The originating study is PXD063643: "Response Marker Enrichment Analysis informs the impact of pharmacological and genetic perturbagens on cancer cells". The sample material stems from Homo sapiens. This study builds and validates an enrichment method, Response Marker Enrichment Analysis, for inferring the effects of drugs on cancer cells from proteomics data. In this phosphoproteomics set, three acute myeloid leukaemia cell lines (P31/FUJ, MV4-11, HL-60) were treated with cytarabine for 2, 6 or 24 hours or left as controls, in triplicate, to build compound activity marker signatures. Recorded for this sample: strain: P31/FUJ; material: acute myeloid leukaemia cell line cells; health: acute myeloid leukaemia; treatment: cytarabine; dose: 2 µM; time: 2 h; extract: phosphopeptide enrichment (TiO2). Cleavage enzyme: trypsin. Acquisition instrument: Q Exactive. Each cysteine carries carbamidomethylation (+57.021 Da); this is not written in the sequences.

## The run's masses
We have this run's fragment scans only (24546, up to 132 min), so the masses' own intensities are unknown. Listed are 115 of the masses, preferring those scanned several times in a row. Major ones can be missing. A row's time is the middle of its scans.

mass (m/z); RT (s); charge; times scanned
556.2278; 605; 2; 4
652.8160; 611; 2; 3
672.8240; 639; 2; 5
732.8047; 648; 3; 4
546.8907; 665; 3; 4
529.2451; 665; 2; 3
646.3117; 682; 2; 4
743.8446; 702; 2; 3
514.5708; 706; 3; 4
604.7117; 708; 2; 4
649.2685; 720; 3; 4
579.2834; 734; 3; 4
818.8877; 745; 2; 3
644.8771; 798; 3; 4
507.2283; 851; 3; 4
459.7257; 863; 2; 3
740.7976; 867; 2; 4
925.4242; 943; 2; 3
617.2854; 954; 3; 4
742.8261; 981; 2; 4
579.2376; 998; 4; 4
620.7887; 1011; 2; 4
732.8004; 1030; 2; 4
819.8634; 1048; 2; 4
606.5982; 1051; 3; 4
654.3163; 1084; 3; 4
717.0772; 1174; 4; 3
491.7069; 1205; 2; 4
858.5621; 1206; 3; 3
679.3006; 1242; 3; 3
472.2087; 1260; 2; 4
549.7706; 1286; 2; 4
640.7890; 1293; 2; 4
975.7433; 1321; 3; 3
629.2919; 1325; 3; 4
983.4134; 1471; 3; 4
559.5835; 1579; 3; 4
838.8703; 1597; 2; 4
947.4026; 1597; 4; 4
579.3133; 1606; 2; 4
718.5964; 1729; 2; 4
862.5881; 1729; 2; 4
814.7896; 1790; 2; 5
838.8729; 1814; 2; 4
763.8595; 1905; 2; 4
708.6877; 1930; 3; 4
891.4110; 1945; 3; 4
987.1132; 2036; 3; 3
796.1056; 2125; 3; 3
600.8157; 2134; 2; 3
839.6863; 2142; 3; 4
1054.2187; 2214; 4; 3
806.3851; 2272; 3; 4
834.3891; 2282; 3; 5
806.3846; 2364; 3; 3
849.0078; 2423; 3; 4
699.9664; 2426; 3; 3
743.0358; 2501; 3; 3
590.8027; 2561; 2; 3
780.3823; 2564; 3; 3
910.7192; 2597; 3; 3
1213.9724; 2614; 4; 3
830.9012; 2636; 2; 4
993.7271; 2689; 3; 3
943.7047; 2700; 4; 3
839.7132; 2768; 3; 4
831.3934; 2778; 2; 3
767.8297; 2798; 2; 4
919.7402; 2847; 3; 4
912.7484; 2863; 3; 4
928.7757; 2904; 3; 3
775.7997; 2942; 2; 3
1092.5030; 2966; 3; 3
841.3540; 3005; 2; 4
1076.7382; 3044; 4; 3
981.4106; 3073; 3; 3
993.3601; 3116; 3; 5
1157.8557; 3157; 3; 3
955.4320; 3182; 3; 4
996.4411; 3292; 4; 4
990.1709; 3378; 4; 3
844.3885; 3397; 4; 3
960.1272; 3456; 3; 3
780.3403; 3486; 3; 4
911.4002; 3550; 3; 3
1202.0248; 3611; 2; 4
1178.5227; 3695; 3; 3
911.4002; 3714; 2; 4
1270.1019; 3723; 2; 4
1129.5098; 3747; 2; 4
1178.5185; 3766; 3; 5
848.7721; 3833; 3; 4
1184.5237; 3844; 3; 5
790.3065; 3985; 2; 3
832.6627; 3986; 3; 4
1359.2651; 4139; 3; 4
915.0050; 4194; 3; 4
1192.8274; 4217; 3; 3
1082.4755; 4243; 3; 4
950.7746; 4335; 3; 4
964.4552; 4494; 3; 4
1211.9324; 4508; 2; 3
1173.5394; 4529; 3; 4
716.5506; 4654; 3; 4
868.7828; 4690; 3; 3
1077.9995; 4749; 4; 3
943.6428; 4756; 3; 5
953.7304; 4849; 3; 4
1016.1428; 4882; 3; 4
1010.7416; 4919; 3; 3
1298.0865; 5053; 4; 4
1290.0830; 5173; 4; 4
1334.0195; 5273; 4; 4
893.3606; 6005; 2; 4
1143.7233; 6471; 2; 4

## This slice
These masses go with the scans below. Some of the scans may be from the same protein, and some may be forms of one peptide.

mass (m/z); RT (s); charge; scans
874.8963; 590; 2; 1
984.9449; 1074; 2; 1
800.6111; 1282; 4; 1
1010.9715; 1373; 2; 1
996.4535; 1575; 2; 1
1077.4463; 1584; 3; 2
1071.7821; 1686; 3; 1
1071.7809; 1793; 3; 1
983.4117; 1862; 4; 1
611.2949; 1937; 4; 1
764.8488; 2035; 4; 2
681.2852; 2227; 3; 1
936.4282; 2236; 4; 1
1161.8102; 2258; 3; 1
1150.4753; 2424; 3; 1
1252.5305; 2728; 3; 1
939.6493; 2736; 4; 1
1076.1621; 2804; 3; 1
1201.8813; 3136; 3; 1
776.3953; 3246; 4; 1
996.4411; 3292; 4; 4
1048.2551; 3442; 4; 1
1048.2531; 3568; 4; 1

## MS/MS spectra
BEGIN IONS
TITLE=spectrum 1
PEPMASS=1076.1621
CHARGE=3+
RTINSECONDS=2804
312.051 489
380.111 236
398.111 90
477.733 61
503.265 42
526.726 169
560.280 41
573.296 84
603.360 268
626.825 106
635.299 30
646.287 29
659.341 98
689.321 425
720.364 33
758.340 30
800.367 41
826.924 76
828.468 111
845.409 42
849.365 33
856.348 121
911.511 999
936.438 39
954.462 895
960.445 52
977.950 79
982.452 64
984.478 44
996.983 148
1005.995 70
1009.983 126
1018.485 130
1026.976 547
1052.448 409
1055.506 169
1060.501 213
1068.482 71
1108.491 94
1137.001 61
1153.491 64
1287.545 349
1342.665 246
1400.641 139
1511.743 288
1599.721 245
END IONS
Peak annotations:
689.321  y7
1052.448  y10
526.726  y10++
1153.491  y11
849.365  y16++
603.360  b5
828.468  b7
758.340  y8-H3PO4
954.462  y10-H3PO4
477.733  y10-H3PO4++
1055.506  y11-H3PO4
800.367  y16-H3PO4++
1060.501  y21-H3PO4++
911.511  b8-H3PO4
1511.743  b13-H2O
646.287  int PSSCLT
Suggested sequence: FSVIRPQT(ph)PPPQTPSSCLTPVS(ph)PGTSDGR
Conf.: fairly confident, 85%
Next best: another sequence or form (doubtful, 15%)

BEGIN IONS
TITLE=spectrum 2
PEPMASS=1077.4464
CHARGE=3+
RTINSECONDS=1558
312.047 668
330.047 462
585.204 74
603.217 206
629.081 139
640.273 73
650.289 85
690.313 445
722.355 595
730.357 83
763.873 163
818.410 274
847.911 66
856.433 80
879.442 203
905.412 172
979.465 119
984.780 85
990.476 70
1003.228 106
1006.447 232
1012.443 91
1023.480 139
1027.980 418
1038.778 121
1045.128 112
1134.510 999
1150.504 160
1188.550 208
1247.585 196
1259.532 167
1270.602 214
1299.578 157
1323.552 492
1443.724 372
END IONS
Peak annotations:
690.313  y6
818.410  y7
1134.510  y11
1247.585  y12
1443.724  y14
722.355  y14++
603.217  b6
763.873  y15-H3PO4++
585.204  b6-H2O
1323.552  b15-H3PO4
Suggested sequence: SHM(ox)SGSPGPGGS(ph)NTAPST(ph)PVIGGSDKPGMEEK at M+1
Conf.: doubtful, 30%
Next best: SHM(ox)SGSPGPGGSNT(ph)APST(ph)PVIGGSDKPGMEEK at M+1 (doubtful, 20%); SHM(ox)SGSPGPGGSNTAPS(ph)T(ph)PVIGGSDKPGMEEK at M+1 (doubtful, 10%); SHM(ox)SGS(ph)PGPGGSNTAPST(ph)PVIGGSDKPGMEEK at M+1 (doubtful, 10%); another sequence or form (doubtful, 30%)

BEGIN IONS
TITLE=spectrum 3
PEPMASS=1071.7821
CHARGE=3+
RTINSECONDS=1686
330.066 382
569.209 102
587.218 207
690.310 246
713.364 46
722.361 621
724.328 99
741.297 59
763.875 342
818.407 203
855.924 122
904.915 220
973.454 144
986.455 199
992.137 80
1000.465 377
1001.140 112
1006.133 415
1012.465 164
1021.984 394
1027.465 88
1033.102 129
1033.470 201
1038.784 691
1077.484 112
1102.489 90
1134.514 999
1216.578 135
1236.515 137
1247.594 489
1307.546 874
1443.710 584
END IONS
Peak annotations:
690.310  y6
818.407  y7
1077.484  y10
1134.514  y11
1247.594  y12
1443.710  y14
722.361  y14++
904.915  y17++
587.218  b6
741.297  b8
713.364  y14-H2O++
763.875  y15-H3PO4++
855.924  y17-H3PO4++
569.209  b6-H2O
1236.515  b14-H3PO4
1307.546  b15-H3PO4
Suggested sequence: SHMSGSPGPGGS(ph)NTAPST(ph)PVIGGSDKPGMEEK
Conf.: tentative, 50%
Next best: SHMSGSPGPGGSNT(ph)APST(ph)PVIGGSDKPGMEEK (doubtful, 25%); another sequence or form (doubtful, 25%)

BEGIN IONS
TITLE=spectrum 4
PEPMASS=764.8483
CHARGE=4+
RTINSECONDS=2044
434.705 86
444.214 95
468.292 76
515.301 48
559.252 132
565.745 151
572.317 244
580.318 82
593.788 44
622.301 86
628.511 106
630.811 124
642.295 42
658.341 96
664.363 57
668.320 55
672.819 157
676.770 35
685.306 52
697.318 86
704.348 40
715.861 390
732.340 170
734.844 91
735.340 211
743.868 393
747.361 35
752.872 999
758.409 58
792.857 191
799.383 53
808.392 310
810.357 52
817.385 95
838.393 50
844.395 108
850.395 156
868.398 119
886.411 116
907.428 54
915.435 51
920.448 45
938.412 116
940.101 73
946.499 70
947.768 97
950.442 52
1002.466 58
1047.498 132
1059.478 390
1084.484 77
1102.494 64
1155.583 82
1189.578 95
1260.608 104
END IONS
Peak annotations:
515.301  y4
572.317  y5
758.409  y7
946.499  y9
1189.578  y11
1260.608  y12
630.811  y12++
704.348  y13++
752.872  y14++
799.383  b7
886.411  b8
622.301  y12-NH3++
743.868  y14-H2O++
808.392  y15-NH3++
868.398  b8-H2O
434.705  b8-H2O++
1084.484  b10-H3PO4
559.252  int PFAQD
Suggested sequence: SEPVKEESS(ph)ELEQPFAQDTSSVGPDRK
Conf.: tentative, 55%
Next best: SEPVKEES(ph)SELEQPFAQDTSSVGPDRK (doubtful, 25%); another sequence or form (doubtful, 20%)

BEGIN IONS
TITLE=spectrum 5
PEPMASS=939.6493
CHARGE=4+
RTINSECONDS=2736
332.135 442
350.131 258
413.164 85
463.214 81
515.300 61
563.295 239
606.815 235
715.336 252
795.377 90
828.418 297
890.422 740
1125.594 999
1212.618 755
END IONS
Peak annotations: none
Suggested sequence: no reliable match

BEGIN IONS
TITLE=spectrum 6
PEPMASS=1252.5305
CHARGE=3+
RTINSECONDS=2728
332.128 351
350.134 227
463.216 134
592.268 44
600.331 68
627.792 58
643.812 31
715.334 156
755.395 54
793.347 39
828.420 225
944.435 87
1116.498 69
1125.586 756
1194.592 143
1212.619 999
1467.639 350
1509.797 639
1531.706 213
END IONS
Peak annotations:
715.334  y6
828.420  y7
1125.586  y10
1212.619  y11
1509.797  y14
755.395  y14++
944.435  y17++
350.134  b3
463.216  b4
332.128  b3-H2O
Suggested sequence: DSFIENSSSNCTSGSS(ph)KPNS(ph)PSISPSILSNTEHK
Conf.: doubtful, 10%
Next best: DSFIENSSS(ph)NCTSGSSKPNS(ph)PSISPSILSNTEHK (doubtful, 10%); DSFIENSS(ph)SNCTSGSSKPNS(ph)PSISPSILSNTEHK (doubtful, 10%); DSFIENSSSNCTS(ph)GSSKPNS(ph)PSISPSILSNTEHK (doubtful, 10%); another sequence or form (tentative, 60%)

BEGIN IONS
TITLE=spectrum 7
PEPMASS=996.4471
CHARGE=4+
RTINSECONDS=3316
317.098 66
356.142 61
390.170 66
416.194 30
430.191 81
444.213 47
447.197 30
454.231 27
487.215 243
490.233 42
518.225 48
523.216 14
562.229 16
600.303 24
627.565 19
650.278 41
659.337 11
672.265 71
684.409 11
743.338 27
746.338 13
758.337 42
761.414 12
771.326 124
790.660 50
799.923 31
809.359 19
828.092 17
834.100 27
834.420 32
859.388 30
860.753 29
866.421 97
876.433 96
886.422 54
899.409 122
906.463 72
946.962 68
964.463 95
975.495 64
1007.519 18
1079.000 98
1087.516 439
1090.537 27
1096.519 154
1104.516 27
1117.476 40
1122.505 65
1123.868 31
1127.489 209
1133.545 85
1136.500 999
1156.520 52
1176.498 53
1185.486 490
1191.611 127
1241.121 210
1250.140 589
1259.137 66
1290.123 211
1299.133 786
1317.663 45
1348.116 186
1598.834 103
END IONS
Peak annotations:
906.463  y8
1007.519  y9
1317.663  y11
659.337  y11++
1598.834  y14
799.923  y14++
758.337  y19+++
1348.116  y23++
390.170  b3
447.197  b4
518.225  b5
834.420  y15-H3PO4++
1299.133  y23-H3PO4++
454.231  b5-CH4SO
490.233  a5
416.194  int MGQV
672.265  int PEEMGQ
Suggested sequence: M(ox)ELGAPEEMGQVPPLDS(ph)RPSS(ph)PALYFTHDASLVHK
Conf.: tentative, 45%
Next best: M(ox)ELGAPEEMGQVPPLDSRPS(ph)S(ph)PALYFTHDASLVHK (tentative, 40%); M(ox)ELGAPEEMGQVPPLDS(ph)RPS(ph)SPALYFTHDASLVHK (doubtful, 5%)

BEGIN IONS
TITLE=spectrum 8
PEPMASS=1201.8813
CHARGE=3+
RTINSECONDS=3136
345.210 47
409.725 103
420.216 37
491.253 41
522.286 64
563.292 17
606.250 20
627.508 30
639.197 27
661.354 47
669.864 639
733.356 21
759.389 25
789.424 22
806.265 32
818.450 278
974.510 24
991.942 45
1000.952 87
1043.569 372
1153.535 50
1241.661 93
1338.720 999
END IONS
Peak annotations:
818.450  y8
409.725  y8++
1043.569  y10
522.286  y10++
1241.661  y12
1338.720  y13
669.864  y13++
563.292  b5
661.354  y13-NH3++
733.356  b7-H2O
Suggested sequence: SSFQITSVTTDYEGPGS(ph)PGASDPPTPQPPTGPPPR at M+1
Conf.: doubtful, 35%
Next best: SSFQITSVTTDY(ph)EGPGSPGASDPPTPQPPTGPPPR at M+1 (doubtful, 10%); SSFQITSVTTDYEGPGSPGAS(ph)DPPTPQPPTGPPPR at M+1 (doubtful, 5%); another sequence or form (tentative, 50%)

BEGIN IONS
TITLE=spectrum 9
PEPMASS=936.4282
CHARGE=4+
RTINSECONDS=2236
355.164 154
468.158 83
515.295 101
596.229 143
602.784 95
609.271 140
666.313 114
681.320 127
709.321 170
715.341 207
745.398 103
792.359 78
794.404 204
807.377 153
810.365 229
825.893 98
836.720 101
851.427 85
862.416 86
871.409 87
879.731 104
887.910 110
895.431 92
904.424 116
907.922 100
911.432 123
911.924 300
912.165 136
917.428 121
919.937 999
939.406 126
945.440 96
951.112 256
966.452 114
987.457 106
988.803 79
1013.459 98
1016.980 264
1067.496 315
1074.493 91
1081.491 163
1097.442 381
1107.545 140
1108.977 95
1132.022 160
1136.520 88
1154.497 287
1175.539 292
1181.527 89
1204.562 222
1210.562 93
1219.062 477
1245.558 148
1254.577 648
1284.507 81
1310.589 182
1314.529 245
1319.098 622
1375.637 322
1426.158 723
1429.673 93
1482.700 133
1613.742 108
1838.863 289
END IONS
Peak annotations:
851.427  y7
966.452  y8
1067.496  y9
1204.562  y10
602.784  y10++
1429.673  y12
715.341  y12++
1613.742  y14
807.377  y14++
871.409  y16++
1838.863  y17
919.937  y17++
1016.980  y19++
1081.491  y20++
1132.022  y21++
1175.539  y22++
1219.062  y23++
1254.577  y24++
836.720  y24+++
1319.098  y25++
879.731  y25+++
1375.637  y26++
917.428  y26+++
1426.158  y27++
951.112  y27+++
1482.700  y28++
988.803  y28+++
1074.493  y30+++
1181.527  y33+++
862.416  y16-H2O++
911.432  y17-NH3++
1245.558  y24-H2O++
1310.589  y25-NH3++
681.320  b7-H3PO4
794.404  b8-H3PO4
911.924  parent-H3PO4++++
355.164  int PEQ
Suggested sequence: LSS(ph)GPEQITLEASSTEGHPGAPSPQHTDQTEAFQK
Conf.: tentative, 50%
Next best: LS(ph)SGPEQITLEASSTEGHPGAPSPQHTDQTEAFQK (tentative, 50%)

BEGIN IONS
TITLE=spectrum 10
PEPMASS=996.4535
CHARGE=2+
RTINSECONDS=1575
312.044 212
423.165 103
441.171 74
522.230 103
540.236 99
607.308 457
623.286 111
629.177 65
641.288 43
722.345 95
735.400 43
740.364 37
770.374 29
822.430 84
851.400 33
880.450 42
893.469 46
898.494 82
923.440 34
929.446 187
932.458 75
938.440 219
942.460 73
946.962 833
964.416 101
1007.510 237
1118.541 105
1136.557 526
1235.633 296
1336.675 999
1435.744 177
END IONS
Peak annotations:
607.308  y5
735.400  y6
822.430  y7
893.469  y8
1007.510  y9
1136.557  y10
1235.633  y11
1336.675  y12
1435.744  y13
1118.541  y10-H2O
Suggested sequence: SS(ph)QSSVTVENASKPDFTK
Conf.: tentative, 40%
Next best: S(ph)SQSSVTVENASKPDFTK (doubtful, 20%); SSQS(ph)SVTVENASKPDFTK (doubtful, 20%); SSQSS(ph)VTVENASKPDFTK (doubtful, 15%)

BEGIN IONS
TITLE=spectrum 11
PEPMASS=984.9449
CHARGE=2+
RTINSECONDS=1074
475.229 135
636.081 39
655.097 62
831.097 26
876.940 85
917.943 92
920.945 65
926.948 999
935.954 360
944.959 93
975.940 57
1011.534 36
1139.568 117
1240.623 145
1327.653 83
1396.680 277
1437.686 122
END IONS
Peak annotations:
475.229  y4
1011.534  b10
1139.568  b11
1240.623  b12
1327.653  b13
1396.680  b14-H3PO4
935.954  parent-H3PO4++
975.940  parent-H2O++
Suggested sequence: RGPEVTSQGVQTSS(ph)PACK
Conf.: fairly confident, 90%
Next best: none

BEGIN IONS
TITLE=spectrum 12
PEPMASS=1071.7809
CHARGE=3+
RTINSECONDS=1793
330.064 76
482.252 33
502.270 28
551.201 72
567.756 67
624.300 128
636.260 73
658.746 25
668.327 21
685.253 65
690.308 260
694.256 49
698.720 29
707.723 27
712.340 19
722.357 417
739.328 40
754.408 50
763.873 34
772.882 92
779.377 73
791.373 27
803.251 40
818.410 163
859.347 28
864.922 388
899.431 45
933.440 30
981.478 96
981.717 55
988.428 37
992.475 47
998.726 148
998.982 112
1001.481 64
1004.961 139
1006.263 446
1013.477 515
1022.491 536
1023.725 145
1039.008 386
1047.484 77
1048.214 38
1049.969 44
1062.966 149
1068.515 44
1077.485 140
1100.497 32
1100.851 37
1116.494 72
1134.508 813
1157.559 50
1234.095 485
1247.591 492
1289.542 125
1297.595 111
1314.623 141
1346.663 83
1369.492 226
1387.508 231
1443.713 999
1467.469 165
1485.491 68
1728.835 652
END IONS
Peak annotations:
690.308  y6
818.410  y7
933.440  y8
1077.485  y10
1134.508  y11
567.756  y11++
1247.591  y12
624.300  y12++
1346.663  y13
1443.713  y14
722.357  y14++
772.882  y15++
1728.835  y17
864.922  y17++
1234.095  y26++
707.723  b14++
1485.491  b15
1116.494  y11-H2O
763.873  y15-H2O++
998.982  y20-H2O++
803.251  b8-H3PO4
551.201  b12-H3PO4++
658.746  b14-H3PO4++
698.720  b14-H2O++
1387.508  b15-H3PO4
1467.469  b15-H2O
694.256  b15-H3PO4++
Suggested sequence: S(ph)HMSGS(ph)PGPGGSNTAPSTPVIGGSDKPGMEEK
Conf.: tentative, 55%
Next best: SHMS(ph)GS(ph)PGPGGSNTAPSTPVIGGSDKPGMEEK (doubtful, 15%); S(ph)HMS(ph)GSPGPGGSNTAPSTPVIGGSDKPGMEEK (doubtful, 15%); another sequence or form (doubtful, 15%)

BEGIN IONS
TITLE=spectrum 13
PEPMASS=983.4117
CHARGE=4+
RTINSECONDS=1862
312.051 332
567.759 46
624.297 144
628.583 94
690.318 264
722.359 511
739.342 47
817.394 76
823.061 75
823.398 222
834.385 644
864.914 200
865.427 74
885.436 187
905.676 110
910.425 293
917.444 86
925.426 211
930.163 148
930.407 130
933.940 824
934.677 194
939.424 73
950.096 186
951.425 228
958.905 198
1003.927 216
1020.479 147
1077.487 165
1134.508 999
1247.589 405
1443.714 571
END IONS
Peak annotations:
690.318  y6
1020.479  y9
1077.487  y10
1134.508  y11
567.759  y11++
1247.589  y12
624.297  y12++
1443.714  y14
722.359  y14++
864.914  y17++
739.342  y23+++
823.061  y26+++
958.905  parent-H3PO4++++
Suggested sequence: KTS(ph)IKS(ph)HMS(ph)GS(ph)PGPGGSNTAPSTPVIGGSDKPGMEEK
Conf.: doubtful, 20%
Next best: KT(ph)SIKS(ph)HMS(ph)GS(ph)PGPGGSNTAPSTPVIGGSDKPGMEEK (doubtful, 10%); KT(ph)S(ph)IKSHMS(ph)GS(ph)PGPGGSNTAPSTPVIGGSDKPGMEEK (doubtful, 10%); KT(ph)S(ph)IKS(ph)HMSGS(ph)PGPGGSNTAPSTPVIGGSDKPGMEEK (doubtful, 10%); another sequence or form (tentative, 50%)

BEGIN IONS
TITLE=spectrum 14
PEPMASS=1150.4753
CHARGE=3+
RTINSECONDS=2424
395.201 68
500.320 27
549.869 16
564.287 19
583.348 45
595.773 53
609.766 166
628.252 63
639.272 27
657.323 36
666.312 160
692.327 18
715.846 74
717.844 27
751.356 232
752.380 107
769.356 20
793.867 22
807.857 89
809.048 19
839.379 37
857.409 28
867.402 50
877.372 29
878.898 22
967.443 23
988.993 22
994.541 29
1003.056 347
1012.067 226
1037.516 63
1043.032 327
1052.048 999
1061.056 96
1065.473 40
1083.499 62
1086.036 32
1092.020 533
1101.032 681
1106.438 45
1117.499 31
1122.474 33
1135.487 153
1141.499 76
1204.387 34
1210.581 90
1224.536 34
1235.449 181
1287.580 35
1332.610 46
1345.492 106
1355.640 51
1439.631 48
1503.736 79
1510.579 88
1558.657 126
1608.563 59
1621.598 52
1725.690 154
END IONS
Peak annotations: none
Suggested sequence: no confident match

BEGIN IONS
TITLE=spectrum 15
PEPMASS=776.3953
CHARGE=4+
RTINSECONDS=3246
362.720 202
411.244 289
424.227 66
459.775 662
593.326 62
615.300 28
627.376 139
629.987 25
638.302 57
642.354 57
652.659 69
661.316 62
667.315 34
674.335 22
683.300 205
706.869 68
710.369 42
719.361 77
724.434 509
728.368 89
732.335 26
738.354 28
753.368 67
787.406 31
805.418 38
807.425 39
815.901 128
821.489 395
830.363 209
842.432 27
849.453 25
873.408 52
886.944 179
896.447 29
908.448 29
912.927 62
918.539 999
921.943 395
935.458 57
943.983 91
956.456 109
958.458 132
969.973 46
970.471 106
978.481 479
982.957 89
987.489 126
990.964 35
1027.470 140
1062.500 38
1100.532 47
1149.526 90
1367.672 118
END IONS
Peak annotations:
627.376  y7
724.434  y8
362.720  y8++
821.489  y9
411.244  y9++
918.539  y10
459.775  y10++
873.408  b17++
807.425  b9-H3PO4
710.369  b15-H3PO4++
912.927  b18-H2O++
908.448  b19-H3PO4++
943.983  b20-H3PO4++
987.489  b21-H3PO4++
1027.470  b21-H2O++
Suggested sequence: NS(ph)PGLGSLVSPHGPHMPPAASIPPPPGLGGVK
Conf.: tentative, 45%
Next best: NSPGLGSLVS(ph)PHGPHMPPAASIPPPPGLGGVK (doubtful, 30%); NSPGLGS(ph)LVSPHGPHMPPAASIPPPPGLGGVK (doubtful, 15%); another sequence or form (doubtful, 10%)

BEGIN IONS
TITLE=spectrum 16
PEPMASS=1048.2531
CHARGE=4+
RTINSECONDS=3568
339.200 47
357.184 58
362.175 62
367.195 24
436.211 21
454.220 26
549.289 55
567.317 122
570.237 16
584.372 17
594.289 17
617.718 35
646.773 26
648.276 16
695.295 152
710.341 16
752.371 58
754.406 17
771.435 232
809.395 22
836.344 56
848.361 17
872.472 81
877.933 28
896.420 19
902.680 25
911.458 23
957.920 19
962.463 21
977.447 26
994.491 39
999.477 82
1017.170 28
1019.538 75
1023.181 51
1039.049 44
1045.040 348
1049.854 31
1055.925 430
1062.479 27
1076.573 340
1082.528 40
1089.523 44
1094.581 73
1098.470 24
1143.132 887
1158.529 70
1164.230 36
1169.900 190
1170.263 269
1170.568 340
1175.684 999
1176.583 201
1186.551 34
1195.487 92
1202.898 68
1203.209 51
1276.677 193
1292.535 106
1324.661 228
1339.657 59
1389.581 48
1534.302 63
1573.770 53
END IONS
Peak annotations:
771.435  y7
872.472  y8
1019.538  y9
1076.573  y10
1276.677  y12
911.458  y17++
1045.040  y20++
754.406  y7-NH3
567.317  b6-H3PO4
Suggested sequence: TVSS(ph)PIPYT(ph)PSPSSSRPISPGLSYASHTVGFTPPTSLTR
Conf.: doubtful, 25%
Next best: TVSSPIPYT(ph)PSPSSSRPIS(ph)PGLSYASHTVGFTPPTSLTR (doubtful, 5%); TVSSPIPYT(ph)PS(ph)PSSSRPISPGLSYASHTVGFTPPTSLTR (doubtful, 5%); TVS(ph)SPIPYT(ph)PSPSSSRPISPGLSYASHTVGFTPPTSLTR (doubtful, 5%); another sequence or form (tentative, 60%)

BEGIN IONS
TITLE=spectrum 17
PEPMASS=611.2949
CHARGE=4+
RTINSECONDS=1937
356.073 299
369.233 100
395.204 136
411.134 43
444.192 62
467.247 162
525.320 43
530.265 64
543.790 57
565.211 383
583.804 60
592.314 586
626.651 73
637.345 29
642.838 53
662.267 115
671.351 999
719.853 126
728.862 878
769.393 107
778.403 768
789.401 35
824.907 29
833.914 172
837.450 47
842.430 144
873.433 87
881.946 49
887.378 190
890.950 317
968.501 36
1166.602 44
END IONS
Peak annotations:
525.320  y4
543.790  y9++
592.314  y10++
642.838  y11++
671.351  y12++
728.862  y13++
778.403  y14++
842.430  y15++
890.950  y16++
626.651  y17+++
411.134  b3
565.211  b5
662.267  b6
887.378  b8
444.192  b8++
637.345  y5-NH3
837.450  y7-NH3
968.501  y8-NH3
1166.602  y10-NH3
583.804  y10-NH3++
719.853  y13-H2O++
769.393  y14-H2O++
833.914  y15-NH3++
881.946  y16-H2O++
789.401  b8-H3PO4
395.204  b8-H3PO4++
530.265  int PTMSL
Suggested sequence: SRS(ph)PGPPQVDGTPTMSLERPPR
Conf.: fairly confident, 85%
Next best: S(ph)RSPGPPQVDGTPTMSLERPPR (doubtful, 15%)

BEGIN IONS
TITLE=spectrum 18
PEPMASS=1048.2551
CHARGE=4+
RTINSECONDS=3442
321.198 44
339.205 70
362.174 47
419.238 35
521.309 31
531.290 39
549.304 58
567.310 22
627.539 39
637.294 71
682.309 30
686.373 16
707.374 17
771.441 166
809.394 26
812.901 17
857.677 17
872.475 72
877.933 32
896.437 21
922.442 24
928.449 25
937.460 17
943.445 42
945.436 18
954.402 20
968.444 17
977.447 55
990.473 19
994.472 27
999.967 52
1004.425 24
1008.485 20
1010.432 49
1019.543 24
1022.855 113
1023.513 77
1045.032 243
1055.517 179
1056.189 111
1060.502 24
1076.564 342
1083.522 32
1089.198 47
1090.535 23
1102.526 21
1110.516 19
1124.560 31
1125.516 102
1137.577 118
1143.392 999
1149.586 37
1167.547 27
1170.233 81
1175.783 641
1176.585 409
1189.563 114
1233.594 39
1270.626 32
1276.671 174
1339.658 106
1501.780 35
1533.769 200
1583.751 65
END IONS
Peak annotations:
771.441  y7
872.475  y8
1019.543  y9
1076.564  y10
1276.671  y12
707.374  y13++
1045.032  y20++
1233.594  y23++
1055.517  y30+++
1089.198  y31+++
1533.769  y30-H3PO4++
567.310  b6-H3PO4
Suggested sequence: TVSS(ph)PIPYTPSPSSSRPIS(ph)PGLSYASHTVGFTPPTSLTR
Conf.: tentative, 40%
Next best: TVSSPIPYT(ph)PSPSSSRPIS(ph)PGLSYASHTVGFTPPTSLTR (doubtful, 10%); TVS(ph)SPIPYTPSPSSSRPIS(ph)PGLSYASHTVGFTPPTSLTR (doubtful, 10%); T(ph)VSSPIPYTPSPSSSRPIS(ph)PGLSYASHTVGFTPPTSLTR (doubtful, 10%); another sequence or form (doubtful, 30%)

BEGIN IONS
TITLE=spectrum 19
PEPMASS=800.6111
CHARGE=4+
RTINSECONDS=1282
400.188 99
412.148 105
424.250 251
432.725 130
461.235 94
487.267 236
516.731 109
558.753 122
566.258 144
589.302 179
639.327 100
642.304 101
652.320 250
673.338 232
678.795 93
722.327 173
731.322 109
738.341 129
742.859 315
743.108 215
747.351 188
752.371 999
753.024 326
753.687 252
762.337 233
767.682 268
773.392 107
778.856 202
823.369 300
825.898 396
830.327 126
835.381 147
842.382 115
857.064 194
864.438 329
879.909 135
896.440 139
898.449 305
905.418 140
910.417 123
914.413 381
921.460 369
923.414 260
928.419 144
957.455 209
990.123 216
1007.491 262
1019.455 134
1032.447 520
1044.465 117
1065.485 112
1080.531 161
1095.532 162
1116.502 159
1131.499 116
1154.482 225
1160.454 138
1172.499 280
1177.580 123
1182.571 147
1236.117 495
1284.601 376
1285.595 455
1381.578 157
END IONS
Peak annotations:
639.327  y5
864.438  y7
432.725  y7++
921.460  y8
461.235  y8++
1095.532  y10
1182.571  y11
642.304  y12++
825.898  y17++
990.123  y31+++
923.414  b20++
1236.117  y26-H2O++
Suggested sequence: CAPSAGS(ph)PAAAVGRESPGAAATSSSGPQAQQHR
Conf.: tentative, 50%
Next best: CAPSAGSPAAAVGRES(ph)PGAAATSSSGPQAQQHR (doubtful, 20%); CAPS(ph)AGSPAAAVGRESPGAAATSSSGPQAQQHR (doubtful, 15%)

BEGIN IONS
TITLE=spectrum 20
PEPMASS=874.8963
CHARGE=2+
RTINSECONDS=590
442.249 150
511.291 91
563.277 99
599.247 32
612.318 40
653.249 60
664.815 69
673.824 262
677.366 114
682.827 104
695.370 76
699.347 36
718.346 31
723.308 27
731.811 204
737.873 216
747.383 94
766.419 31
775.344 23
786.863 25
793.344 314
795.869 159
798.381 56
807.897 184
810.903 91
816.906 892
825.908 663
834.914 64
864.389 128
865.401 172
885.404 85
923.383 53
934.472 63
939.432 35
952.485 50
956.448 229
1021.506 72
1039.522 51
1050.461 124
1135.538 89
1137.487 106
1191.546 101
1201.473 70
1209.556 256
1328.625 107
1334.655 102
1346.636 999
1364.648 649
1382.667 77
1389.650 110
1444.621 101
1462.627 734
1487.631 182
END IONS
Peak annotations:
798.381  y7
885.404  y8
956.448  y9
793.344  b7
864.389  b8
1137.487  b11
939.432  y9-NH3
1346.636  y13-NH3
673.824  y13-NH3++
695.370  b7-H3PO4
775.344  b7-H2O
1039.522  b11-H3PO4
825.908  parent-H3PO4++
Suggested sequence: FGT(ph)PPGRASSVT(ph)RAGK
Conf.: leaning, 80%
Next best: FGT(ph)PPGRASS(ph)VTRAGK (doubtful, 5%); another sequence or form (doubtful, 15%)

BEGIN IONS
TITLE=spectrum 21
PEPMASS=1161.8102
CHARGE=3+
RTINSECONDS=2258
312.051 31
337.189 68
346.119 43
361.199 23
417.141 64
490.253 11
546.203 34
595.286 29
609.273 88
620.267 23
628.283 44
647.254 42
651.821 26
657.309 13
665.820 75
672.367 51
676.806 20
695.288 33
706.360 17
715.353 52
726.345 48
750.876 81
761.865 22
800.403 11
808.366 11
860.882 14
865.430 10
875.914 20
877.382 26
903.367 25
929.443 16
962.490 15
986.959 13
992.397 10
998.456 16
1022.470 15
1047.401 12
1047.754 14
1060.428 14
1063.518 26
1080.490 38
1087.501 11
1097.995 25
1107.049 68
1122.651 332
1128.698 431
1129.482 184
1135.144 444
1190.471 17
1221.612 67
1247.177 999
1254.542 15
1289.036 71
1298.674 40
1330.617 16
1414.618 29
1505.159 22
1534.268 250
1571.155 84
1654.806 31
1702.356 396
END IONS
Peak annotations:
1254.542  y23++
1190.471  b23++
1505.159  b29++
877.382  b17-H2O++
Suggested sequence: GM(ox)ATCFAYGQTGSGKTHTMGGDFSGKNQDCS(ph)K at M+1
Conf.: doubtful, 20%
Next best: GMATCFAYGQTGSGKTHTM(ox)GGDFSGKNQDCS(ph)K at M+1 (doubtful, 15%); another sequence or form (leaning, 65%)

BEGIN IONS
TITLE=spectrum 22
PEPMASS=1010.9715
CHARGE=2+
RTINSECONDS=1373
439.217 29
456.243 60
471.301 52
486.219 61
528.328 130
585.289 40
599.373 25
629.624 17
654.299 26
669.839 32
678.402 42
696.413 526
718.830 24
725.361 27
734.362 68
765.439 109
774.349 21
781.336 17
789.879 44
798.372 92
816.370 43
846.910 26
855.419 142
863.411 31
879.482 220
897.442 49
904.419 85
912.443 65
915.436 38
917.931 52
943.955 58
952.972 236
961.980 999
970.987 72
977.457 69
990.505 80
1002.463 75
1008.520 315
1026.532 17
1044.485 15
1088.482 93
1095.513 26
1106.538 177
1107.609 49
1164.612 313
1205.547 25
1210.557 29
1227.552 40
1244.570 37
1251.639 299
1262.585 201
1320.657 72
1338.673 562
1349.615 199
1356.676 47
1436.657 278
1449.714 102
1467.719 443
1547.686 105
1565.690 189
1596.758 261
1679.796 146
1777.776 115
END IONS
Peak annotations:
471.301  y4
528.328  y5
599.373  y6
696.413  y7
863.411  y8
977.457  y9
1205.547  y11
1262.585  y12
1349.615  y13
1436.657  y14
718.830  y14++
1565.690  y15
904.419  y17++
456.243  b4
585.289  b5
816.370  b8
915.436  b9
1044.485  b10
1777.776  b17
765.439  y8-H3PO4
879.482  y9-H3PO4
1008.520  y10-H3PO4
1088.482  y10-H2O
1107.609  y11-H3PO4
1164.612  y12-H3PO4
1244.570  y12-H2O
1251.639  y13-H3PO4
1338.673  y14-H3PO4
669.839  y14-H3PO4++
1467.719  y15-H3PO4
1547.686  y15-H2O
734.362  y15-H3PO4++
774.349  y15-H2O++
1596.758  y16-H3PO4
855.419  y17-H3PO4++
912.443  y18-H3PO4++
439.217  b4-NH3
654.299  b6-H2O
798.372  b8-H2O
897.442  b9-H2O
1227.552  b12-H3PO4
1679.796  b17-H3PO4
961.980  parent-H3PO4++
1002.463  parent-NH3++
486.219  int NLEE
Suggested sequence: VNLEESSGVENS(ph)PAGARPK
Conf.: confident, 99%
Next best: none

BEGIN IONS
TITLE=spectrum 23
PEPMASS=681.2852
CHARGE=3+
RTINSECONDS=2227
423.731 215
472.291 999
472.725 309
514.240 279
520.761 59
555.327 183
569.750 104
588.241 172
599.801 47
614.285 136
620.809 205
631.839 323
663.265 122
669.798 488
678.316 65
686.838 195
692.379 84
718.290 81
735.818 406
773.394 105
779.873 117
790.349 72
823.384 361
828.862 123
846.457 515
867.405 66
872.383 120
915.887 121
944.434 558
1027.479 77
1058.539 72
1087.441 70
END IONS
Peak annotations:
472.291  y4
790.349  y6
944.434  y8
472.725  y8++
663.265  y11++
555.327  y5-H3PO4
692.379  y6-H3PO4
846.457  y8-H3PO4
423.731  y8-H3PO4++
1027.479  y9-H3PO4
514.240  y9-H3PO4++
614.285  y11-H3PO4++
678.316  y12-H3PO4++
718.290  y12-H2O++
735.818  y13-H3PO4++
828.862  y14-H3PO4++
872.383  y15-H3PO4++
915.887  y16-H3PO4++
Suggested sequence: LSSWDQAET(ph)PGHT(ph)PSLR
Conf.: confident, 98%
Next best: none

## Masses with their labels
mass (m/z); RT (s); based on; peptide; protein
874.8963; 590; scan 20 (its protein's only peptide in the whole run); FGT(ph)PPGRASSVT(ph)RAGK (site uncertain); KAZN (rests on one peptide)
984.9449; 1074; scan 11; RGPEVTSQGVQTSS(ph)PACK; ATXN2
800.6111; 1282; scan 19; CAPSAGS(ph)PAAAVGRESPGAAATSSSGPQAQQHR (site uncertain); MEPCE
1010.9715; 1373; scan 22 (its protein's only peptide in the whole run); VNLEESSGVENS(ph)PAGARPK; SCFD1 (rests on one peptide)
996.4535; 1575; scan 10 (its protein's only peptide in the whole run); SS(ph)QSSVTVENASKPDFTK (site uncertain); ZNF280C (rests on one peptide)
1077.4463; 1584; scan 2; SHM(ox)SGSPGPGGS(ph)NTAPST(ph)PVIGGSDKPGMEEK at M+1 (only a guess); ESYT2, if the peptide is right
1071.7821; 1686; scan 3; SHMSGSPGPGGS(ph)NTAPST(ph)PVIGGSDKPGMEEK (uncertain); ESYT2, if the peptide is right
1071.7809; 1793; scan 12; S(ph)HMSGS(ph)PGPGGSNTAPSTPVIGGSDKPGMEEK (site uncertain); ESYT2
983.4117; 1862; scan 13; KTS(ph)IKS(ph)HMS(ph)GS(ph)PGPGGSNTAPSTPVIGGSDKPGMEEK (only a guess); ESYT2, if the peptide is right
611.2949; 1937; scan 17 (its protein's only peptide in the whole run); SRS(ph)PGPPQVDGTPTMSLERPPR (site uncertain); PIK3AP1 (rests on one peptide)
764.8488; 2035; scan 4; SEPVKEESS(ph)ELEQPFAQDTSSVGPDRK (uncertain); SAFB (or a close relative), if the peptide is right
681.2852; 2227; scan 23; LSSWDQAET(ph)PGHT(ph)PSLR; SF3B1
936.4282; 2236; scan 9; LSS(ph)GPEQITLEASSTEGHPGAPSPQHTDQTEAFQK (site uncertain); PDXDC1
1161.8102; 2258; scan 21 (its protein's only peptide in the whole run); GM(ox)ATCFAYGQTGSGKTHTMGGDFSGKNQDCS(ph)K at M+1 (only a guess); KIF2A, if the peptide is right (rests on one peptide)
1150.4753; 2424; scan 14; unknown; -
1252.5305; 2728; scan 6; DSFIENSSSNCTSGSS(ph)KPNS(ph)PSISPSILSNTEHK (only a guess); ATXN2, if the peptide is right
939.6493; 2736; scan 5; unknown; -
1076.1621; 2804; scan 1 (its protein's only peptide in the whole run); FSVIRPQT(ph)PPPQTPSSCLTPVS(ph)PGTSDGR; SLX4 (rests on one peptide)
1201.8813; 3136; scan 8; SSFQITSVTTDYEGPGS(ph)PGASDPPTPQPPTGPPPR at M+1 (only a guess); TSC22D4, if the peptide is right
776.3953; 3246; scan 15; NS(ph)PGLGSLVSPHGPHMPPAASIPPPPGLGGVK (site uncertain); RNF214
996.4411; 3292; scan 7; M(ox)ELGAPEEMGQVPPLDS(ph)RPSS(ph)PALYFTHDASLVHK (site uncertain); TSC22D4
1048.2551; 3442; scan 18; TVSS(ph)PIPYTPSPSSSRPIS(ph)PGLSYASHTVGFTPPTSLTR (only a guess); CCDC6, if the peptide is right
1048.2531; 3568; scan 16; TVSS(ph)PIPYT(ph)PSPSSSRPISPGLSYASHTVGFTPPTSLTR (only a guess); CCDC6, if the peptide is right